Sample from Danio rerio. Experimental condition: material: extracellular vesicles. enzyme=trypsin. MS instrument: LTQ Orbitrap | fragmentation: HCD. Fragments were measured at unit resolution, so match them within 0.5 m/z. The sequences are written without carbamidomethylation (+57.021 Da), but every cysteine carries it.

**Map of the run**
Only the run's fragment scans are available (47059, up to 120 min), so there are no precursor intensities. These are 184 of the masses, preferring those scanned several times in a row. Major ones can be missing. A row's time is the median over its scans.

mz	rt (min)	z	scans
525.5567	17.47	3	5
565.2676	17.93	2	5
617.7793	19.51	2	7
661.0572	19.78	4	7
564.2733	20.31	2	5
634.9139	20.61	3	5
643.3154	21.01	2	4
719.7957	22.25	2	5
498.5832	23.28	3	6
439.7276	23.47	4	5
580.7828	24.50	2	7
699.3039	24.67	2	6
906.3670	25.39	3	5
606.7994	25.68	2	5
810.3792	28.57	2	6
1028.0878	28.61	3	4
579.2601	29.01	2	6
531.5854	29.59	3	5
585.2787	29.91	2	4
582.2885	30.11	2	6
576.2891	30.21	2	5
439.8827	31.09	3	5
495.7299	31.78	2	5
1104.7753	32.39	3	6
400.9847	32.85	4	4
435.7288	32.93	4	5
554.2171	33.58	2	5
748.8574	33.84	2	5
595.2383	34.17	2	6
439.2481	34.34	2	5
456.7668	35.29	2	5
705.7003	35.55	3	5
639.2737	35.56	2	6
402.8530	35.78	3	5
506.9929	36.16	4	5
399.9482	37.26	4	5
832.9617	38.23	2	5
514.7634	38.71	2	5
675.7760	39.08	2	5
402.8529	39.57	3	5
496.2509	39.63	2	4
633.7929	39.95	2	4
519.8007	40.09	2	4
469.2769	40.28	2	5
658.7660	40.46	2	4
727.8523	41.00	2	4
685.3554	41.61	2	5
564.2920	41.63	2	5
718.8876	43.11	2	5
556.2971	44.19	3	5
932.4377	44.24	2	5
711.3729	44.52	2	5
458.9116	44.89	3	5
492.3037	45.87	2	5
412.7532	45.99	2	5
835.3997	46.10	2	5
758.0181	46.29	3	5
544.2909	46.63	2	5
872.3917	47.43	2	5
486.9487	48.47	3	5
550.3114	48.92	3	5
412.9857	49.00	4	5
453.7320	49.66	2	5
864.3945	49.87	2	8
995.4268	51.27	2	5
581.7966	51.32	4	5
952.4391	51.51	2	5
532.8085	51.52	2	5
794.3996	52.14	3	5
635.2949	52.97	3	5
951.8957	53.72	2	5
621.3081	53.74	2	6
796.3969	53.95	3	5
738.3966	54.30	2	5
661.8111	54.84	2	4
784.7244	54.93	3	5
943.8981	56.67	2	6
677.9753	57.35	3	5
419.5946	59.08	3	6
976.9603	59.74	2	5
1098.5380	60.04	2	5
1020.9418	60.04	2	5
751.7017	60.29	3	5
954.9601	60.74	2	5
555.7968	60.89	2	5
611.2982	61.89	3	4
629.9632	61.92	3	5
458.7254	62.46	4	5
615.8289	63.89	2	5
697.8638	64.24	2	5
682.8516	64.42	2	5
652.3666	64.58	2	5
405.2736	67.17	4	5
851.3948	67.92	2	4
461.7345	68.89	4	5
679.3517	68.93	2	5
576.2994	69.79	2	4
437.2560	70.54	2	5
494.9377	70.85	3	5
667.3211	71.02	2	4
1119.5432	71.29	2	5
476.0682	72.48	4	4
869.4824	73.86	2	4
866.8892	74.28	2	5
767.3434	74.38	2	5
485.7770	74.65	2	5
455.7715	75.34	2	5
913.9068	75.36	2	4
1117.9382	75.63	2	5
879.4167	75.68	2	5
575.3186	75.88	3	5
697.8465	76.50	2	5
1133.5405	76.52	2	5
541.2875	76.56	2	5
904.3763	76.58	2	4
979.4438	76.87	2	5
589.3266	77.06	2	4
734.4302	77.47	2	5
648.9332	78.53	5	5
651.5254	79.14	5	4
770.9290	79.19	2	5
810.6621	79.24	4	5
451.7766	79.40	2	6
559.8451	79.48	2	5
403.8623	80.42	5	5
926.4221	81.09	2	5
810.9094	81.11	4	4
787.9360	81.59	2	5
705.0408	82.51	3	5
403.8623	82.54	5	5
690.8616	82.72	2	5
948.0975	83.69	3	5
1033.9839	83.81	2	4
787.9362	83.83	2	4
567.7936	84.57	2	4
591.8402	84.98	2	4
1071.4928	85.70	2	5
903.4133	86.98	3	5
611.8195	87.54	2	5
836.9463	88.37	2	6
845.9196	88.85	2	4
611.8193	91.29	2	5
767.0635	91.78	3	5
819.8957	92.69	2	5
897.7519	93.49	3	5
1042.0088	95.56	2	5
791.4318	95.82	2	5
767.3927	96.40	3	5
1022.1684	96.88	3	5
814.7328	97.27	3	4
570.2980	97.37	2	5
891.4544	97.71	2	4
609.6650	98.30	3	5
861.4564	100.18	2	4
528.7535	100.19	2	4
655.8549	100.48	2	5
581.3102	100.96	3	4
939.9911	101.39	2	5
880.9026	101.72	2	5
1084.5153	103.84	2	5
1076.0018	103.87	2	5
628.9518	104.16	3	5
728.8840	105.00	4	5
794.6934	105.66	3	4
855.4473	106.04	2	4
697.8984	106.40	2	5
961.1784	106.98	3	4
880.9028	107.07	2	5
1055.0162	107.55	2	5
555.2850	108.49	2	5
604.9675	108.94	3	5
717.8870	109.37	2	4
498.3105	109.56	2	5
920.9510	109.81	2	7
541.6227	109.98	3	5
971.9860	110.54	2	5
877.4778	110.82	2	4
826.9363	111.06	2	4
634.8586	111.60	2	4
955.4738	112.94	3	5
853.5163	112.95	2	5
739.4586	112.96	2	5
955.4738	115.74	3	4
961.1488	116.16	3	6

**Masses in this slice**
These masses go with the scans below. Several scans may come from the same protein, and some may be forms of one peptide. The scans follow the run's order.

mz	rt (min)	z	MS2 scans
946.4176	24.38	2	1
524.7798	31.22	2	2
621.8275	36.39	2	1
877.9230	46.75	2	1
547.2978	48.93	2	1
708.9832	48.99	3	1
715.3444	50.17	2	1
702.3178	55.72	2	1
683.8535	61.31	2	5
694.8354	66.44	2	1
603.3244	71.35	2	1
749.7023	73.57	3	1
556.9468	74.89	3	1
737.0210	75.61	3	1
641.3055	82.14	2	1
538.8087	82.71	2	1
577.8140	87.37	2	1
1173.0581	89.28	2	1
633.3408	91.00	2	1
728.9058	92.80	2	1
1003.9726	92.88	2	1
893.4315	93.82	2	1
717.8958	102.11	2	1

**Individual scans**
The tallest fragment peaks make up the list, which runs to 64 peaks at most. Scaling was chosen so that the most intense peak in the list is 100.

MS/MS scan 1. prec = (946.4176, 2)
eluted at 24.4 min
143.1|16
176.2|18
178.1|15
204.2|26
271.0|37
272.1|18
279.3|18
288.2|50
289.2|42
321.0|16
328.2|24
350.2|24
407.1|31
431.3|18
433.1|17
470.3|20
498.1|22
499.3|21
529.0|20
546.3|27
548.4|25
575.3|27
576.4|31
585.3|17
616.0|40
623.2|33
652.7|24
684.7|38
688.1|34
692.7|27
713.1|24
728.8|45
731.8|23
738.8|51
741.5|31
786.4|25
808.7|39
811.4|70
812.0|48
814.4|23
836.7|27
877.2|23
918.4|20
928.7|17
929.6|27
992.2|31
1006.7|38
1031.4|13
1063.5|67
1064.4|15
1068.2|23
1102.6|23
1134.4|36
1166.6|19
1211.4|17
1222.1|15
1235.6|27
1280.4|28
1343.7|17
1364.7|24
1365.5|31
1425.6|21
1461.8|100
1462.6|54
Candidate sequences:
* AAQCPETAGACQVDQTGK, very high, 99%
Protein: Cation-independent mannose 6-phosphate receptor (igf2r, Q2TTK0)
Peak identities:
ion	m/z
y2	204.2
y4	433.1
y5	548.4
y9	1006.7
y10	1063.5
y11	1134.4
y12	1235.6
y13	1364.7
y14	1461.8
b2	143.1
b3	271.0
b4	431.3
y8-NH3	918.4
b8-H2O or y15++	811.4
y10 M+1	1064.4
y14 M+1	1462.6

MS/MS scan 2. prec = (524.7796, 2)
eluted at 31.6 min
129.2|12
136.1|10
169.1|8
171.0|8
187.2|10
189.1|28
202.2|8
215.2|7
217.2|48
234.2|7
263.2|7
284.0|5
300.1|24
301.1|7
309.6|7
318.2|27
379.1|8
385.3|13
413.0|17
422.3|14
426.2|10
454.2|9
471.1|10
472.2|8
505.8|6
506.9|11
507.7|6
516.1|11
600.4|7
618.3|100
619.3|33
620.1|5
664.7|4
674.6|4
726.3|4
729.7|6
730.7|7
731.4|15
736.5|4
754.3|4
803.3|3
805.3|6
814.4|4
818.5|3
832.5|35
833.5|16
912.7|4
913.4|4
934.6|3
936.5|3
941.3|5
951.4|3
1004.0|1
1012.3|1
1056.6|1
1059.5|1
Candidate sequences:
* SETLPVSTSK, very high, 99%
Protein: PWP2 periodic tryptophan protein homolog (Yeast) (pwp2h, Q7ZUV4)
Peak identities:
ion	m/z
y2	234.2
y4	422.3
y6	618.3
y6++	309.6
y7	731.4
y8	832.5
b2	217.2
b3	318.2
y1-H2O	129.2
y6-H2O	600.4
y8-H2O	814.4
b3-H2O	300.1
a2	189.1
precursor-H2O++	516.1
y6 M+1	619.3
y8 M+1	833.5

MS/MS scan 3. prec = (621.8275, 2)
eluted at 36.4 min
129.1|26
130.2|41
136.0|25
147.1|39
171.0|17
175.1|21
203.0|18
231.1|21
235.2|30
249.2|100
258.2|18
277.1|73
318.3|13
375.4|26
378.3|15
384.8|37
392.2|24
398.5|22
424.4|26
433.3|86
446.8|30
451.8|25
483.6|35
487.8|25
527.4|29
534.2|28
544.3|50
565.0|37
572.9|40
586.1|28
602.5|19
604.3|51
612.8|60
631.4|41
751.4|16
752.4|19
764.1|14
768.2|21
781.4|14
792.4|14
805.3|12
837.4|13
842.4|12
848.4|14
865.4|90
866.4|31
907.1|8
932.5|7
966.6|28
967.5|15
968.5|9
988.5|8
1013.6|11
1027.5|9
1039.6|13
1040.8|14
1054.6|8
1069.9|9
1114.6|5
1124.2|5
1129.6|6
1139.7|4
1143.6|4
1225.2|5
Candidate sequences:
* LYTPHSPATQK, very high, 99%
Protein: P-type phospholipid transporter (abca1b, E7F2Y6)
Peak identities:
ion	m/z
y1	147.1
y5	544.3
y6	631.4
y7++	384.8
y8	865.4
y8++	433.3
y9	966.6
y9++	483.6
y10	1129.6
b2	277.1
b3	378.3
b9	968.5
y1-H2O	129.1
y2-NH3	258.2
y7-NH3	751.4
y8-NH3	848.4
y8-H2O++	424.4
a2	249.2
precursor-H2O++	612.8
Y immonium	136.0
y8 M+1	866.4
y9 M+1	967.5

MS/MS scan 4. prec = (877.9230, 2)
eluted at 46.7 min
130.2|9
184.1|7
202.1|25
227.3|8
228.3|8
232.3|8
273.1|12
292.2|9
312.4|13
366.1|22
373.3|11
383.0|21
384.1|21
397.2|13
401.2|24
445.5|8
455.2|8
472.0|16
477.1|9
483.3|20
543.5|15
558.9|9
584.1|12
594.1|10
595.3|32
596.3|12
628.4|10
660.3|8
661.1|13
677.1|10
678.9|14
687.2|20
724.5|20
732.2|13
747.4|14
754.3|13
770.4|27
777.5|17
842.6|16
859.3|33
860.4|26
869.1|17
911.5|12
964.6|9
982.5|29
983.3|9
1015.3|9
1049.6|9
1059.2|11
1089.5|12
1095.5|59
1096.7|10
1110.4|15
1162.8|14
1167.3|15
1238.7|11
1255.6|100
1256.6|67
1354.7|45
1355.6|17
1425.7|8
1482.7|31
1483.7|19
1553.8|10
Candidate sequences:
* SNAGAVCIEEEPTHLK, very high, 99%
Protein: P-type phospholipid transporter (abca1b, E7F2Y6)
Peak identities:
ion	m/z
y3	397.2
y5	595.3
y6	724.5
y8	982.5
y9	1095.5
y10	1255.6
y10++	628.4
y11	1354.7
y12	1425.7
y13	1482.7
y14	1553.8
y14++	777.5
b2	202.1
b3	273.1
b5	401.2
b7	660.3
b2-H2O	184.1
b5-NH3	384.1
precursor-H2O++	869.1
y5 M+1	596.3
y8 M+1	983.3
y9 M+1	1096.7
y10 M+1	1256.6
y11 M+1	1355.6
y13 M+1	1483.7

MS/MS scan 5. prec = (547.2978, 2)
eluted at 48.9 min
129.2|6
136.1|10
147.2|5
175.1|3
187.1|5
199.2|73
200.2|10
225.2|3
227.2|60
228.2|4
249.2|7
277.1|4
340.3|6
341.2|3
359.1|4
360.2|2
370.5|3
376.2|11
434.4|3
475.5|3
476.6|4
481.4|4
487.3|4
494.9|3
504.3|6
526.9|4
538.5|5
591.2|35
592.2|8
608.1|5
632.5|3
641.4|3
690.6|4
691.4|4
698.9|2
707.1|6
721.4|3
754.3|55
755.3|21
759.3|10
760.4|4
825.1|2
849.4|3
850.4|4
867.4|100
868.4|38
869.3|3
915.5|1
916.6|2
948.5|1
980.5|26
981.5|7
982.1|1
Candidate sequences:
* ILLYSQNDK, very high, 99%
Protein: P-type phospholipid transporter (abca1b, E7F2Y6)
Peak identities:
ion	m/z
y1	147.2
y3	376.2
y4	504.3
y5	591.2
y6	754.3
y7	867.4
y7++	434.4
y8	980.5
b2	227.2
b3	340.3
y1-H2O	129.2
y3-NH3	359.1
y7-H2O	849.4
y7-NH3	850.4
a2	199.2
Y immonium	136.1
y5 M+1	592.2
y6 M+1	755.3
y7 M+1	868.4
y8 M+1	981.5

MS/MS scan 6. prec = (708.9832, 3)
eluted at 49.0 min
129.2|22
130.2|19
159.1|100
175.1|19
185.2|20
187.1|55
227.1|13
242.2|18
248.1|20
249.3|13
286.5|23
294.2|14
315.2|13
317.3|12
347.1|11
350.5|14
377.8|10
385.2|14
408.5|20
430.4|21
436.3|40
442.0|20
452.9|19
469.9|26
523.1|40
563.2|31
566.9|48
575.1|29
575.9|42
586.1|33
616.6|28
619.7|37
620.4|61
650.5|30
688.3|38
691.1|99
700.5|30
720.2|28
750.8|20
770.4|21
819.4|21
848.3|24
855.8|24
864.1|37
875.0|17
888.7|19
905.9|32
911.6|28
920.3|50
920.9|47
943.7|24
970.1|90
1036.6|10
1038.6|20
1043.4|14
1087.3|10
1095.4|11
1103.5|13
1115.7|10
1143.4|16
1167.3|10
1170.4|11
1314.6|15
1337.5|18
Candidate sequences:
* SVVLTSHSM[Oxidation]EECEALCTR, very high, 99%
Protein: P-type phospholipid transporter (abca1b, E7F2Y6)
Peak identities:
ion	m/z
y1	175.1
y3	436.3
y5	620.4
y8	1038.6
y10	1314.6
y14++	864.1
y15++	920.3
y16++	970.1
b2	187.1
y15-H2O++	911.6
a2	159.1

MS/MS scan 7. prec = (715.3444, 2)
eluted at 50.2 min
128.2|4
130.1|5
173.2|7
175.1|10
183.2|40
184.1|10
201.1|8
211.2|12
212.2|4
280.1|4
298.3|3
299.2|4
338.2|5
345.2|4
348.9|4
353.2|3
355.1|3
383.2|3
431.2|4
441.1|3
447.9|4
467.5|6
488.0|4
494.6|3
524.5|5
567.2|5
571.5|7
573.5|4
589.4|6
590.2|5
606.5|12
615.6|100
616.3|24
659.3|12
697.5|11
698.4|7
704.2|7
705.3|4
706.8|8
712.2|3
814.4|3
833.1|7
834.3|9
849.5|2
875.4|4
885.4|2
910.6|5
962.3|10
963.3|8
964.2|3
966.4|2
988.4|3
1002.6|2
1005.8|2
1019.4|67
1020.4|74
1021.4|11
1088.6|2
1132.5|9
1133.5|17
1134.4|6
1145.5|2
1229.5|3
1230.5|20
Candidate sequences:
* LSPIGEEDEDVAR, very high, 99%
Protein: P-type phospholipid transporter (abca1b, E7F2Y6)
Peak identities:
ion	m/z
y1	175.1
y3	345.2
y5	589.4
y8	962.3
y9	1019.4
y10	1132.5
y11	1229.5
y11++	615.6
y12++	659.3
b2	201.1
y11-H2O++	606.5
b2-H2O	183.2
b3-H2O	280.1
a2	173.2
a4	383.2
y8 M+1	963.3

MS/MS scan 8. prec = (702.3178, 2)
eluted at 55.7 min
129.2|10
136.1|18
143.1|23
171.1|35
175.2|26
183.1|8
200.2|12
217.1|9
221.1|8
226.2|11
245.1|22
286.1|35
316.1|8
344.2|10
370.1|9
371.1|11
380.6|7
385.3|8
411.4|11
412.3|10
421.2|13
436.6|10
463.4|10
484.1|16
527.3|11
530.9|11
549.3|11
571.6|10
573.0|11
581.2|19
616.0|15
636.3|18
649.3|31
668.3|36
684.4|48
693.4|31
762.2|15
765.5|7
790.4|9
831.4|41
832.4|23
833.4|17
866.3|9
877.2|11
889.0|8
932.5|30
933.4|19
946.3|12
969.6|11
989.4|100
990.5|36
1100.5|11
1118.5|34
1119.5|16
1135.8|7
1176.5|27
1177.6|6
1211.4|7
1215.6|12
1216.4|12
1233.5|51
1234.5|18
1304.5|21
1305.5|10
Candidate sequences:
* VADEGTYSCFVR, very high, 99%
Protein: CD276 antigen isoform X1 (cd276, F1QM89)
Peak identities:
ion	m/z
y1	175.2
y3	421.2
y4	581.2
y5	668.3
y6	831.4
y7	932.5
y8	989.4
y9	1118.5
y10	1233.5
y11	1304.5
b2	171.1
b3	286.1
y9-H2O	1100.5
y10-NH3	1216.4
b11-H2O	1211.4
a2	143.1
precursor-H2O++	693.4
Y immonium	136.1
y6 M+1	832.4
y7 M+1	933.4
y8 M+1	990.5
y9 M+1	1119.5
y10 M+1	1234.5
y11 M+1	1305.5

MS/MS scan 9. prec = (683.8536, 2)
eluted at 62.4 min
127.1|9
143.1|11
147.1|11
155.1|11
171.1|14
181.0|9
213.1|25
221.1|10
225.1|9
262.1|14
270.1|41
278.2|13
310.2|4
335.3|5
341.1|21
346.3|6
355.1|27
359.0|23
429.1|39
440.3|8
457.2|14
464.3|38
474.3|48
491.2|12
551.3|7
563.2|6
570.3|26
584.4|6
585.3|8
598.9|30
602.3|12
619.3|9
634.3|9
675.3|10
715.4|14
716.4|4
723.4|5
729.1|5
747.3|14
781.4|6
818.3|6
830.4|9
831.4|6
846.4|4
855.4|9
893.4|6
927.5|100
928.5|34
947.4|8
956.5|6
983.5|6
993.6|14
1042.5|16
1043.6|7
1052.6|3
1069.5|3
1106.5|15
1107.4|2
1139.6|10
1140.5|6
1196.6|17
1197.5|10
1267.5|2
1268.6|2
Candidate sequences:
* VAGPDPDLQPVMK, very high, 99%
Protein: P-type phospholipid transporter (abca1b, E7F2Y6)
Peak identities:
ion	m/z
y1	147.1
y2	278.2
y4	474.3
y5	602.3
y6	715.4
y7	830.4
y8	927.5
y8++	464.3
y9	1042.5
y10	1139.6
y10++	570.3
y11	1196.6
y11++	598.9
y12	1267.5
b2	171.1
b5	440.3
b9	893.4
y4-NH3	457.2
y5-H2O	584.4
y5-NH3	585.3
b8-H2O	747.3
a2	143.1
b7-H2O or y12++	634.3
y6 M+1	716.4
y8 M+1	928.5
y9 M+1	1043.6
y10 M+1	1140.5
y11 M+1	1197.5

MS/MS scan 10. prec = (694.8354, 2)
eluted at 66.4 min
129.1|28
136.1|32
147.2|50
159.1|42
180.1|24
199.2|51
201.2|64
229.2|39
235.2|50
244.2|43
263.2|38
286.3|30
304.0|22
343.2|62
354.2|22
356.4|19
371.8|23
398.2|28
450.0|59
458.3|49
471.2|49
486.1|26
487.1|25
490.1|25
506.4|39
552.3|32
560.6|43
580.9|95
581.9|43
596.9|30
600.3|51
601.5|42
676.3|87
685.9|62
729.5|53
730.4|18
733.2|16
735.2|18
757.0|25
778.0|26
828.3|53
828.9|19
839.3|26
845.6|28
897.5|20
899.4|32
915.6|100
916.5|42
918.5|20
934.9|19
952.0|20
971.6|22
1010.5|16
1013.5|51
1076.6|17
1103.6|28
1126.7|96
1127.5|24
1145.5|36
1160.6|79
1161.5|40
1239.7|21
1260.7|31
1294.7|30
Candidate sequences:
* DLGGMWEEARPK, very high, 99%
Protein: P-type phospholipid transporter (abca1b, E7F2Y6)
Peak identities:
ion	m/z
y1	147.2
y2	244.2
y4	471.2
y5	600.3
y6	729.5
y7	915.6
y7++	458.3
y9	1103.6
y9++	552.3
y10	1160.6
y10++	580.9
b2	229.2
b3	286.3
b4	343.2
b8	918.5
b10	1145.5
y1-H2O	129.1
y6-H2O++	356.4
y7-H2O	897.5
a2	201.2
precursor-H2O++	685.9
W immonium	159.1
y6 M+1	730.4
y7 M+1	916.5
y10 M+1	1161.5

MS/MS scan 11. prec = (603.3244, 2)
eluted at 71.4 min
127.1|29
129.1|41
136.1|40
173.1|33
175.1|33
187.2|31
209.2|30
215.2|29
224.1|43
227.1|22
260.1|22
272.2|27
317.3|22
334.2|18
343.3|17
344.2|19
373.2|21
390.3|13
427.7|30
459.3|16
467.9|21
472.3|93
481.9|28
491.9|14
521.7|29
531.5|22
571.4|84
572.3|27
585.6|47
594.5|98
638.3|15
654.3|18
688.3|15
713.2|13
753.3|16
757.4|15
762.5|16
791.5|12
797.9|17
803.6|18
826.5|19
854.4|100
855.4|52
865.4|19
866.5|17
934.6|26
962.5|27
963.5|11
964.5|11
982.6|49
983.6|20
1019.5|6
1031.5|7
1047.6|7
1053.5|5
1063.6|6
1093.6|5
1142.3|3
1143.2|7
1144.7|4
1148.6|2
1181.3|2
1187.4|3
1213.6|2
Candidate sequences: none found

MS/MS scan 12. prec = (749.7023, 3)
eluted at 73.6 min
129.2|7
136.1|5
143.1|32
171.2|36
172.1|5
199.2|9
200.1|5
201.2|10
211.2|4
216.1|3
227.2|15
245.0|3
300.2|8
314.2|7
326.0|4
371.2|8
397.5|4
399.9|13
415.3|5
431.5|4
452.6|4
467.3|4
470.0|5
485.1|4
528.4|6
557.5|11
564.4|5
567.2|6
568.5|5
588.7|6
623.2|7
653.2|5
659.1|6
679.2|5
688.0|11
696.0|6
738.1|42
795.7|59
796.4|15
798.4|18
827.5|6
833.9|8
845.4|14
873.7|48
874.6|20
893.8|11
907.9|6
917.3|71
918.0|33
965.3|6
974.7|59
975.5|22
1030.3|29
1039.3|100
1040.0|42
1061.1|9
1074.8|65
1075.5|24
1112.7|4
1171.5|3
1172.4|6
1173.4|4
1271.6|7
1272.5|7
Candidate sequences:
* VAEDSGVDTEMLSDGTLPVRR, very high, 99%
Protein: P-type phospholipid transporter (abca1b, E7F2Y6)
Peak identities:
ion	m/z
y7	798.4
y7++	399.9
y10++	557.5
y11++	623.2
y13++	738.1
y14++	795.7
y15++	845.4
y16++	873.7
y17++	917.3
y18++	974.7
y19++	1039.3
y20++	1074.8
b2	171.2
b3	300.2
b4	415.3
y2-NH3	314.2
y19-H2O++	1030.3
a2	143.1

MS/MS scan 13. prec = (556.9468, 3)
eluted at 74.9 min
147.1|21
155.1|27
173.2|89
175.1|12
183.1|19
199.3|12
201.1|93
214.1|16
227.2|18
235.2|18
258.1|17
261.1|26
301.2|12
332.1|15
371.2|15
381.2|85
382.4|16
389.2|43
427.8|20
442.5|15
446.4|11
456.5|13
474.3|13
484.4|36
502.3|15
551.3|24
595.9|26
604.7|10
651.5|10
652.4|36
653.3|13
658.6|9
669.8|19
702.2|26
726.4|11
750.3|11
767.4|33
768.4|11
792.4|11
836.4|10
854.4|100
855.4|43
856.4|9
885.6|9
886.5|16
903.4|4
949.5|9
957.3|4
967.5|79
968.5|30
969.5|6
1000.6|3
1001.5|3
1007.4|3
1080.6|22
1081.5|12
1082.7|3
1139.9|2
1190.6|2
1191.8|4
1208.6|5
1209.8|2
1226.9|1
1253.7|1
Candidate sequences:
* AEMEQILSDTGLPHK, very high, 99%
Protein: P-type phospholipid transporter (abca1b, E7F2Y6)
Peak identities:
ion	m/z
y1	147.1
y3	381.2
y5	551.3
y6	652.4
y7	767.4
y8	854.4
y8++	427.8
y9	967.5
y9++	484.4
y10	1080.6
y11	1208.6
y11++	604.7
y12++	669.8
b2	201.1
b3	332.1
b6	702.2
y7-NH3	750.3
y8-H2O	836.4
y9-H2O	949.5
y11-H2O	1190.6
y11-H2O++	595.9
b2-H2O	183.1
a2	173.2
y3 M+1	382.4
y6 M+1	653.3
y7 M+1	768.4
y8 M+1	855.4
y9 M+1	968.5
y10 M+1	1081.5
y11 M+1	1209.8

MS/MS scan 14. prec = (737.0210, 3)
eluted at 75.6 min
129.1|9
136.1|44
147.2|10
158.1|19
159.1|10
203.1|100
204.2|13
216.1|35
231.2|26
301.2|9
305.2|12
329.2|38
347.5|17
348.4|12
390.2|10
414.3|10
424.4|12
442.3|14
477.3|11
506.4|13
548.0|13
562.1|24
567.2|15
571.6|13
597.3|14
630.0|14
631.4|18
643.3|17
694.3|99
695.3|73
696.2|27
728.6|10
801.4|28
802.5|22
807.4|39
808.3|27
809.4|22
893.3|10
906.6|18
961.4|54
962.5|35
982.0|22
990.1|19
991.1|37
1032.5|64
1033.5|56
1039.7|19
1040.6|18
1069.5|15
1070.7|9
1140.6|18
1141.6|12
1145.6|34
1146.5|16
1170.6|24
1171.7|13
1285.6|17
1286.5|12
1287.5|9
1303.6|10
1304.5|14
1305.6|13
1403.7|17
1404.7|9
Candidate sequences:
* MVEDQGHEITYVLPYESAK, very high, 99%
Protein: P-type phospholipid transporter (abca1b, E7F2Y6)
Peak identities:
ion	m/z
y1	147.2
y3	305.2
y5	597.3
y6	694.3
y7	807.4
y8	906.6
y9	1069.5
y10	1170.6
y17++	990.1
y18++	1039.7
b2	231.2
b10	1140.6
b11	1303.6
b18++	1032.5
y1-H2O	129.1
b11-H2O	1285.6
a2	203.1
b6-NH3 or b11-H2O++	643.3
Y immonium	136.1
y9 M+1	1070.7
b10 M+1	1141.6
y10 M+1	1171.7
b11-H2O M+1	1286.5

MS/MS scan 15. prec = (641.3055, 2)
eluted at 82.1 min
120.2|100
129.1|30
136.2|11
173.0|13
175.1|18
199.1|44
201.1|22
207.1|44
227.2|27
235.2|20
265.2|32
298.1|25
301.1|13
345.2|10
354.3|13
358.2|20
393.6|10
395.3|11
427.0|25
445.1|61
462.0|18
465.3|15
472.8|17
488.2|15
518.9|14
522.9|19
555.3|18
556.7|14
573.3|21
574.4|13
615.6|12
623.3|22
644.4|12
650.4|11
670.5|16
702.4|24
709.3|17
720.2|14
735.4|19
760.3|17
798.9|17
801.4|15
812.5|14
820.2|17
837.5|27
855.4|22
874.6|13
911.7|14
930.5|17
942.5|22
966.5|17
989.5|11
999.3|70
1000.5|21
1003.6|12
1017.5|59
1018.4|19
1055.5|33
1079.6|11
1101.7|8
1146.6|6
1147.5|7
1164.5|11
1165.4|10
Candidate sequences:
* DSLEKPMESFV, very high, 99%
Protein: P-type phospholipid transporter (abca1b, E7F2Y6)
Peak identities:
ion	m/z
y2	265.2
y6	709.3
y7	837.5
y8	966.5
y9	1079.6
b4	445.1
b5	573.3
b6	670.5
b7	801.4
b8	930.5
b9	1017.5
b10	1164.5
b3-H2O	298.1
b5-H2O	555.3
b10-H2O	1146.6
b10-NH3	1147.5
a2	175.1
a9	989.5
F immonium	120.2
b9 M+1	1018.4
b10 M+1	1165.4

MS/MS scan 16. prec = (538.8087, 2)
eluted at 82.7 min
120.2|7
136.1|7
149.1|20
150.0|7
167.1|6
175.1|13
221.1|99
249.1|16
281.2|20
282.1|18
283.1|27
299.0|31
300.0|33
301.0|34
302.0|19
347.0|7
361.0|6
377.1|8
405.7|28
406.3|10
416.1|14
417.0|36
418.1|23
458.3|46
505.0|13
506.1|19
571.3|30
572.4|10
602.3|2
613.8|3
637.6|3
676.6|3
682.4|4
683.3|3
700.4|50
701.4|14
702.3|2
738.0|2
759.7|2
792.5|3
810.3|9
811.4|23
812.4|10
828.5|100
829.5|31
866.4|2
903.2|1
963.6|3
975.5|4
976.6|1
Candidate sequences:
* TFQELGILR, very high, 99%
Protein: P-type phospholipid transporter (abca1b, E7F2Y6)
Peak identities:
ion	m/z
y1	175.1
y4	458.3
y5	571.3
y6	700.4
y7	828.5
y8	975.5
b2	249.1
b3	377.1
b4	506.1
y6-H2O	682.4
y7-NH3	811.4
y7-H2O++	405.7
b5-NH3	602.3
a2	221.1
F immonium	120.2
y5 M+1	572.4
y6 M+1	701.4
y7-NH3 M+1	812.4
y7 M+1	829.5
y8 M+1	976.6

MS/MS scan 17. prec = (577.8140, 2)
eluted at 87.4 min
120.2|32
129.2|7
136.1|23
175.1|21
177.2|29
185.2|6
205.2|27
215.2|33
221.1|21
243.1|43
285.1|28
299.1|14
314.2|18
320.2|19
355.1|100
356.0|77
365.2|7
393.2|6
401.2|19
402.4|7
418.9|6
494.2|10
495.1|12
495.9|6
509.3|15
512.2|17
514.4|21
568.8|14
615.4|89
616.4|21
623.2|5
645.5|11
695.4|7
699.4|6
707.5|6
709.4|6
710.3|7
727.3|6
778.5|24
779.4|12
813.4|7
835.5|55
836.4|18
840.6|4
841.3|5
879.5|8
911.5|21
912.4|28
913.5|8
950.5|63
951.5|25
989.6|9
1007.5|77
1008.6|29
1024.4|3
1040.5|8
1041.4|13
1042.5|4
Candidate sequences:
* FGDGYTIILR, very high, 99%
Protein: P-type phospholipid transporter (abca1b, E7F2Y6)
Peak identities:
ion	m/z
y1	175.1
y3	401.2
y4	514.4
y5	615.4
y6	778.5
y7	835.5
y8	950.5
y9	1007.5
b3	320.2
y5-H2O++	299.1
y9-H2O	989.6
b6-H2O	623.2
a2	177.2
a5	512.2
precursor-H2O++	568.8
Y immonium	136.1
y3 M+1	402.4
y5 M+1	616.4
y6 M+1	779.4
y7 M+1	836.4
y8 M+1	951.5
y9 M+1	1008.6

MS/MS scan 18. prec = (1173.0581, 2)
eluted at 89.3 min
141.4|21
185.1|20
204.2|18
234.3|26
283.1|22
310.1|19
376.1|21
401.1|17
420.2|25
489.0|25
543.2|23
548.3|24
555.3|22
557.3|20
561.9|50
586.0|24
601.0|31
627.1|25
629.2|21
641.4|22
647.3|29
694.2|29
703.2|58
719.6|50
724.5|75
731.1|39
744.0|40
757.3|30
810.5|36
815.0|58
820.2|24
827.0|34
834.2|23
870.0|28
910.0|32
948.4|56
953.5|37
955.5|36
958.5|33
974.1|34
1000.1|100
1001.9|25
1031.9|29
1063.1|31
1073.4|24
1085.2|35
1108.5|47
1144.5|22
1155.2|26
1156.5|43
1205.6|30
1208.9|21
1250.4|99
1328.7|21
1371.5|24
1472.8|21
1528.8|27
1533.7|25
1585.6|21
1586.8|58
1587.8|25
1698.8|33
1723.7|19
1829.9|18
Candidate sequences:
* GPVTYELGGTYVCEATNSIGTR, high, 90%
Protein: Nectin 1b (nectin1b, B0JYH6)
Peak identities:
ion	m/z
y9	948.4
y10	1108.5
y14	1528.8
y15	1585.6
y16	1698.8
y21++	1144.5
b6-H2O or y6-H2O	629.2
b6 or y6	647.3

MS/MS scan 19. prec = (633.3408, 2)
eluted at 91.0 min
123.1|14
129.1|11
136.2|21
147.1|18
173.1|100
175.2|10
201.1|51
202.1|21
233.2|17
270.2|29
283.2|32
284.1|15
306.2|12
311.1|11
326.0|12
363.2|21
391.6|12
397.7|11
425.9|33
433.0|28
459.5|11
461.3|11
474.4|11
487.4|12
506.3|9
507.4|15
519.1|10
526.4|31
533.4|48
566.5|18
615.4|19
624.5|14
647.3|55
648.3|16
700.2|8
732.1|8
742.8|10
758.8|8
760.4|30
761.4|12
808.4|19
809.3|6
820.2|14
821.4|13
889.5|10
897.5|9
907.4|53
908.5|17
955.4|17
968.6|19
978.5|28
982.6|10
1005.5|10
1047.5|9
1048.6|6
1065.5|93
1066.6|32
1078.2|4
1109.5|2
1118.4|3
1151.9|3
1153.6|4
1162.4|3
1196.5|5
Candidate sequences:
* SLSAFINGLDTK, very high, 99%
Protein: P-type phospholipid transporter (abca1b, E7F2Y6)
Peak identities:
ion	m/z
y1	147.1
y3	363.2
y6	647.3
y7	760.4
y8	907.4
y9	978.5
y10	1065.5
b2	201.1
b5	506.3
y1-H2O	129.1
y8-H2O	889.5
y10-H2O	1047.5
b3-H2O	270.2
a2	173.1
y5 or y10++	533.4
precursor-H2O++	624.5
y6 M+1	648.3
y7 M+1	761.4
y8 M+1	908.5
y10 M+1	1066.6

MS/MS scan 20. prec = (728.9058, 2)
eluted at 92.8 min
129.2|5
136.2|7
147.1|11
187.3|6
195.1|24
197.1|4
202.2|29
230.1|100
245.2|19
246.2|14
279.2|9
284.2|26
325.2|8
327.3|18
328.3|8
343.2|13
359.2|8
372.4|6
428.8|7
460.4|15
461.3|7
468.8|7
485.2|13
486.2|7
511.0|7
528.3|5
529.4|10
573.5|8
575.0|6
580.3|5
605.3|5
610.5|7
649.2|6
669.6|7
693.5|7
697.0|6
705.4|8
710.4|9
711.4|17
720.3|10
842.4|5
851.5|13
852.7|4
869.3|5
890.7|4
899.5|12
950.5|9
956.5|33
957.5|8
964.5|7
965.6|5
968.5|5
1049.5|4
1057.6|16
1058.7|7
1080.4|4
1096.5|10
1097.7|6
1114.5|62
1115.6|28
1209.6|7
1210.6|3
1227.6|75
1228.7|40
Candidate sequences:
* TQLGTGYYLTLVK, very high, 99%
Protein: P-type phospholipid transporter (abca1b, E7F2Y6)
Peak identities:
ion	m/z
y1	147.1
y2	246.2
y3	359.2
y4	460.4
y5	573.5
y7	899.5
y8	956.5
y9	1057.6
y9++	529.4
y10	1114.5
y11	1227.6
b2	230.1
b3	343.2
y10-H2O	1096.5
y11-H2O	1209.6
b3-H2O	325.2
a2	202.2
a4	372.4
y8 M+1	957.5
y9 M+1	1058.7
y10 M+1	1115.6
y11 M+1	1228.7

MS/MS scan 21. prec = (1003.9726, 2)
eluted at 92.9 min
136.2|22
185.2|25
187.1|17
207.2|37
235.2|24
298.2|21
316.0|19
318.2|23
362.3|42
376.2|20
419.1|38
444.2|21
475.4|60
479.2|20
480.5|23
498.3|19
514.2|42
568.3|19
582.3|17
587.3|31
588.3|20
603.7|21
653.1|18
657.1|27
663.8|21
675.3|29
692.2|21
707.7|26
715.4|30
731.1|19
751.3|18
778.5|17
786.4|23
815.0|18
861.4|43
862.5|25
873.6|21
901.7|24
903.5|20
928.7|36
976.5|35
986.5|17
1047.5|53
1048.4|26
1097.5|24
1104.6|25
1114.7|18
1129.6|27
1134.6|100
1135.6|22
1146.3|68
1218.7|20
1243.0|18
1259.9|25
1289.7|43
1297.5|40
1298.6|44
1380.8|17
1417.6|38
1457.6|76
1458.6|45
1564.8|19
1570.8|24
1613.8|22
Candidate sequences:
* SFTTLCYSADGESILTGGK, very high, 99%
Protein: PWP2 periodic tryptophan protein homolog (Yeast) (pwp2h, Q7ZUV4)
Peak identities:
ion	m/z
y4	362.3
y5	475.4
y7	675.3
y9	861.4
y10	976.5
y11	1047.5
y12	1134.6
y13	1297.5
y14	1457.6
y15	1570.8
b2	235.2
b10	1146.3
y2-NH3	187.1
b3-H2O	318.2
b4-H2O	419.1
b6-H2O	692.2
a2	207.2
Y immonium	136.2
y9 M+1	862.5
y11 M+1	1048.4
y12 M+1	1135.6
y14 M+1	1458.6

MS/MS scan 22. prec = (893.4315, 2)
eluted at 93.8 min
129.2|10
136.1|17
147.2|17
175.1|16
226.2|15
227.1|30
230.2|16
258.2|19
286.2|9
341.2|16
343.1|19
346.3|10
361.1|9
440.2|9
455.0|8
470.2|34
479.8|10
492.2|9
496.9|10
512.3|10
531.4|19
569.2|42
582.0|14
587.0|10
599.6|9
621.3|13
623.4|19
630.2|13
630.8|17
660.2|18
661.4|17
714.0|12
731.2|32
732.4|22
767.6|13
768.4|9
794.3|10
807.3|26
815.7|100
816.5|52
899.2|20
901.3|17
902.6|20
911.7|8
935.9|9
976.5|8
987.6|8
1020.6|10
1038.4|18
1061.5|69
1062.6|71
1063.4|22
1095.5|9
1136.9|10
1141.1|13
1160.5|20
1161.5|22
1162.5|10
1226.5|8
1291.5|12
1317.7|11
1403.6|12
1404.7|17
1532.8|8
Candidate sequences:
* GVPENEVCAVAEWGIR, very high, 99%
Protein: P-type phospholipid transporter (abca1b, E7F2Y6)
Peak identities:
ion	m/z
y1	175.1
y5	660.2
y6	731.2
y8	901.3
y9	1061.5
y10	1160.5
y12	1403.6
y13	1532.8
y14++	815.7
b10-NH3	1038.4
a2	129.2
a3	226.2
y9++ or y4	531.4

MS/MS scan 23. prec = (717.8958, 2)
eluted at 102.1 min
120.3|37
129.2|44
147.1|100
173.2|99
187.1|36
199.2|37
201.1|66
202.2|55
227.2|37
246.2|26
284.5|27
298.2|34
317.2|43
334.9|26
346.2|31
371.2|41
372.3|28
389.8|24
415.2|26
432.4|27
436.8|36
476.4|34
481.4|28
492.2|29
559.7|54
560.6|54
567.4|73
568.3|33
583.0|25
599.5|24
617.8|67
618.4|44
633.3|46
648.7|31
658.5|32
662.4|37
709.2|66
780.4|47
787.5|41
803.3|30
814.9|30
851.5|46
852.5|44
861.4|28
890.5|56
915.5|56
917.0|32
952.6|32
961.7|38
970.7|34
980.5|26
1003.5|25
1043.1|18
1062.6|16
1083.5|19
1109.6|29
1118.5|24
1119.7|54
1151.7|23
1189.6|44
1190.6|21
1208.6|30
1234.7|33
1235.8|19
Candidate sequences:
* SLDGFKELIDAVK, very high, 99%
Protein: P-type phospholipid transporter (abca1b, E7F2Y6)
Peak identities:
ion	m/z
y1	147.1
y2	246.2
y3	317.2
y4	432.4
y6	658.5
y7	787.5
y8	915.5
y9	1062.6
y10	1119.7
y10++	560.6
y11	1234.7
y11++	617.8
b2	201.1
b8	890.5
b9	1003.5
b10	1118.5
b11	1189.6
y4-NH3	415.2
b3-H2O	298.2
a2	173.2
precursor-H2O++	709.2
F immonium	120.3
b11 M+1	1190.6
y11 M+1	1235.8

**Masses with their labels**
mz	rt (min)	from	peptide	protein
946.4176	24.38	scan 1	AAQCPETAGACQVDQTGK	igf2r
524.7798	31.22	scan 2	SETLPVSTSK	pwp2h
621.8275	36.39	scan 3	LYTPHSPATQK	abca1b
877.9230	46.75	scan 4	SNAGAVCIEEEPTHLK	abca1b
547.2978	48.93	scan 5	ILLYSQNDK	abca1b
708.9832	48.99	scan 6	SVVLTSHSM[Oxidation]EECEALCTR	abca1b
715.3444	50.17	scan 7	LSPIGEEDEDVAR	abca1b
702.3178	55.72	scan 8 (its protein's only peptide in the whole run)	VADEGTYSCFVR	cd276 (rests on one peptide)
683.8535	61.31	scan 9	VAGPDPDLQPVMK	abca1b
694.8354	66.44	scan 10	DLGGMWEEARPK	abca1b
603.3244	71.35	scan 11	unknown	-
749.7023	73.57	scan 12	VAEDSGVDTEMLSDGTLPVRR	abca1b
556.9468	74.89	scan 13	AEMEQILSDTGLPHK	abca1b
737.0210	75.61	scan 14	MVEDQGHEITYVLPYESAK	abca1b
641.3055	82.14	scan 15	DSLEKPMESFV	abca1b
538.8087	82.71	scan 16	TFQELGILR	abca1b
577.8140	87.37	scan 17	FGDGYTIILR	abca1b
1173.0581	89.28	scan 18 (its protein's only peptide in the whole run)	GPVTYELGGTYVCEATNSIGTR	nectin1b (rests on one peptide)
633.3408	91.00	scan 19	SLSAFINGLDTK	abca1b
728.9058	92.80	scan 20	TQLGTGYYLTLVK	abca1b
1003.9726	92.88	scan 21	SFTTLCYSADGESILTGGK	pwp2h
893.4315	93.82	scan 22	GVPENEVCAVAEWGIR	abca1b
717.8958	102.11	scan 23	SLDGFKELIDAVK	abca1b

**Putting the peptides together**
- Scans 2 and 21: 2 peptides of PWP2 periodic tryptophan protein homolog (Yeast) (pwp2h, Q7ZUV4). These scans cover residues 47-56 and 619-637 of its 937 residues.
- Scans 3, 4, 5, 6, 7, 9, 10, 12, 13, 14, 15, 16, 17, 19, 20, 22 and 23: 17 peptides of P-type phospholipid transporter (abca1b, E7F2Y6). These scans cover residues 112-133, 388-398, 406-426, 884-899, 1013-1027, 1122-1134, 1211-1229, 1266-1286, 1596-1607, 1905-1917, 2035-2050, 2116-2133, 2155-2177 and 2272-2282 of its 2282 residues.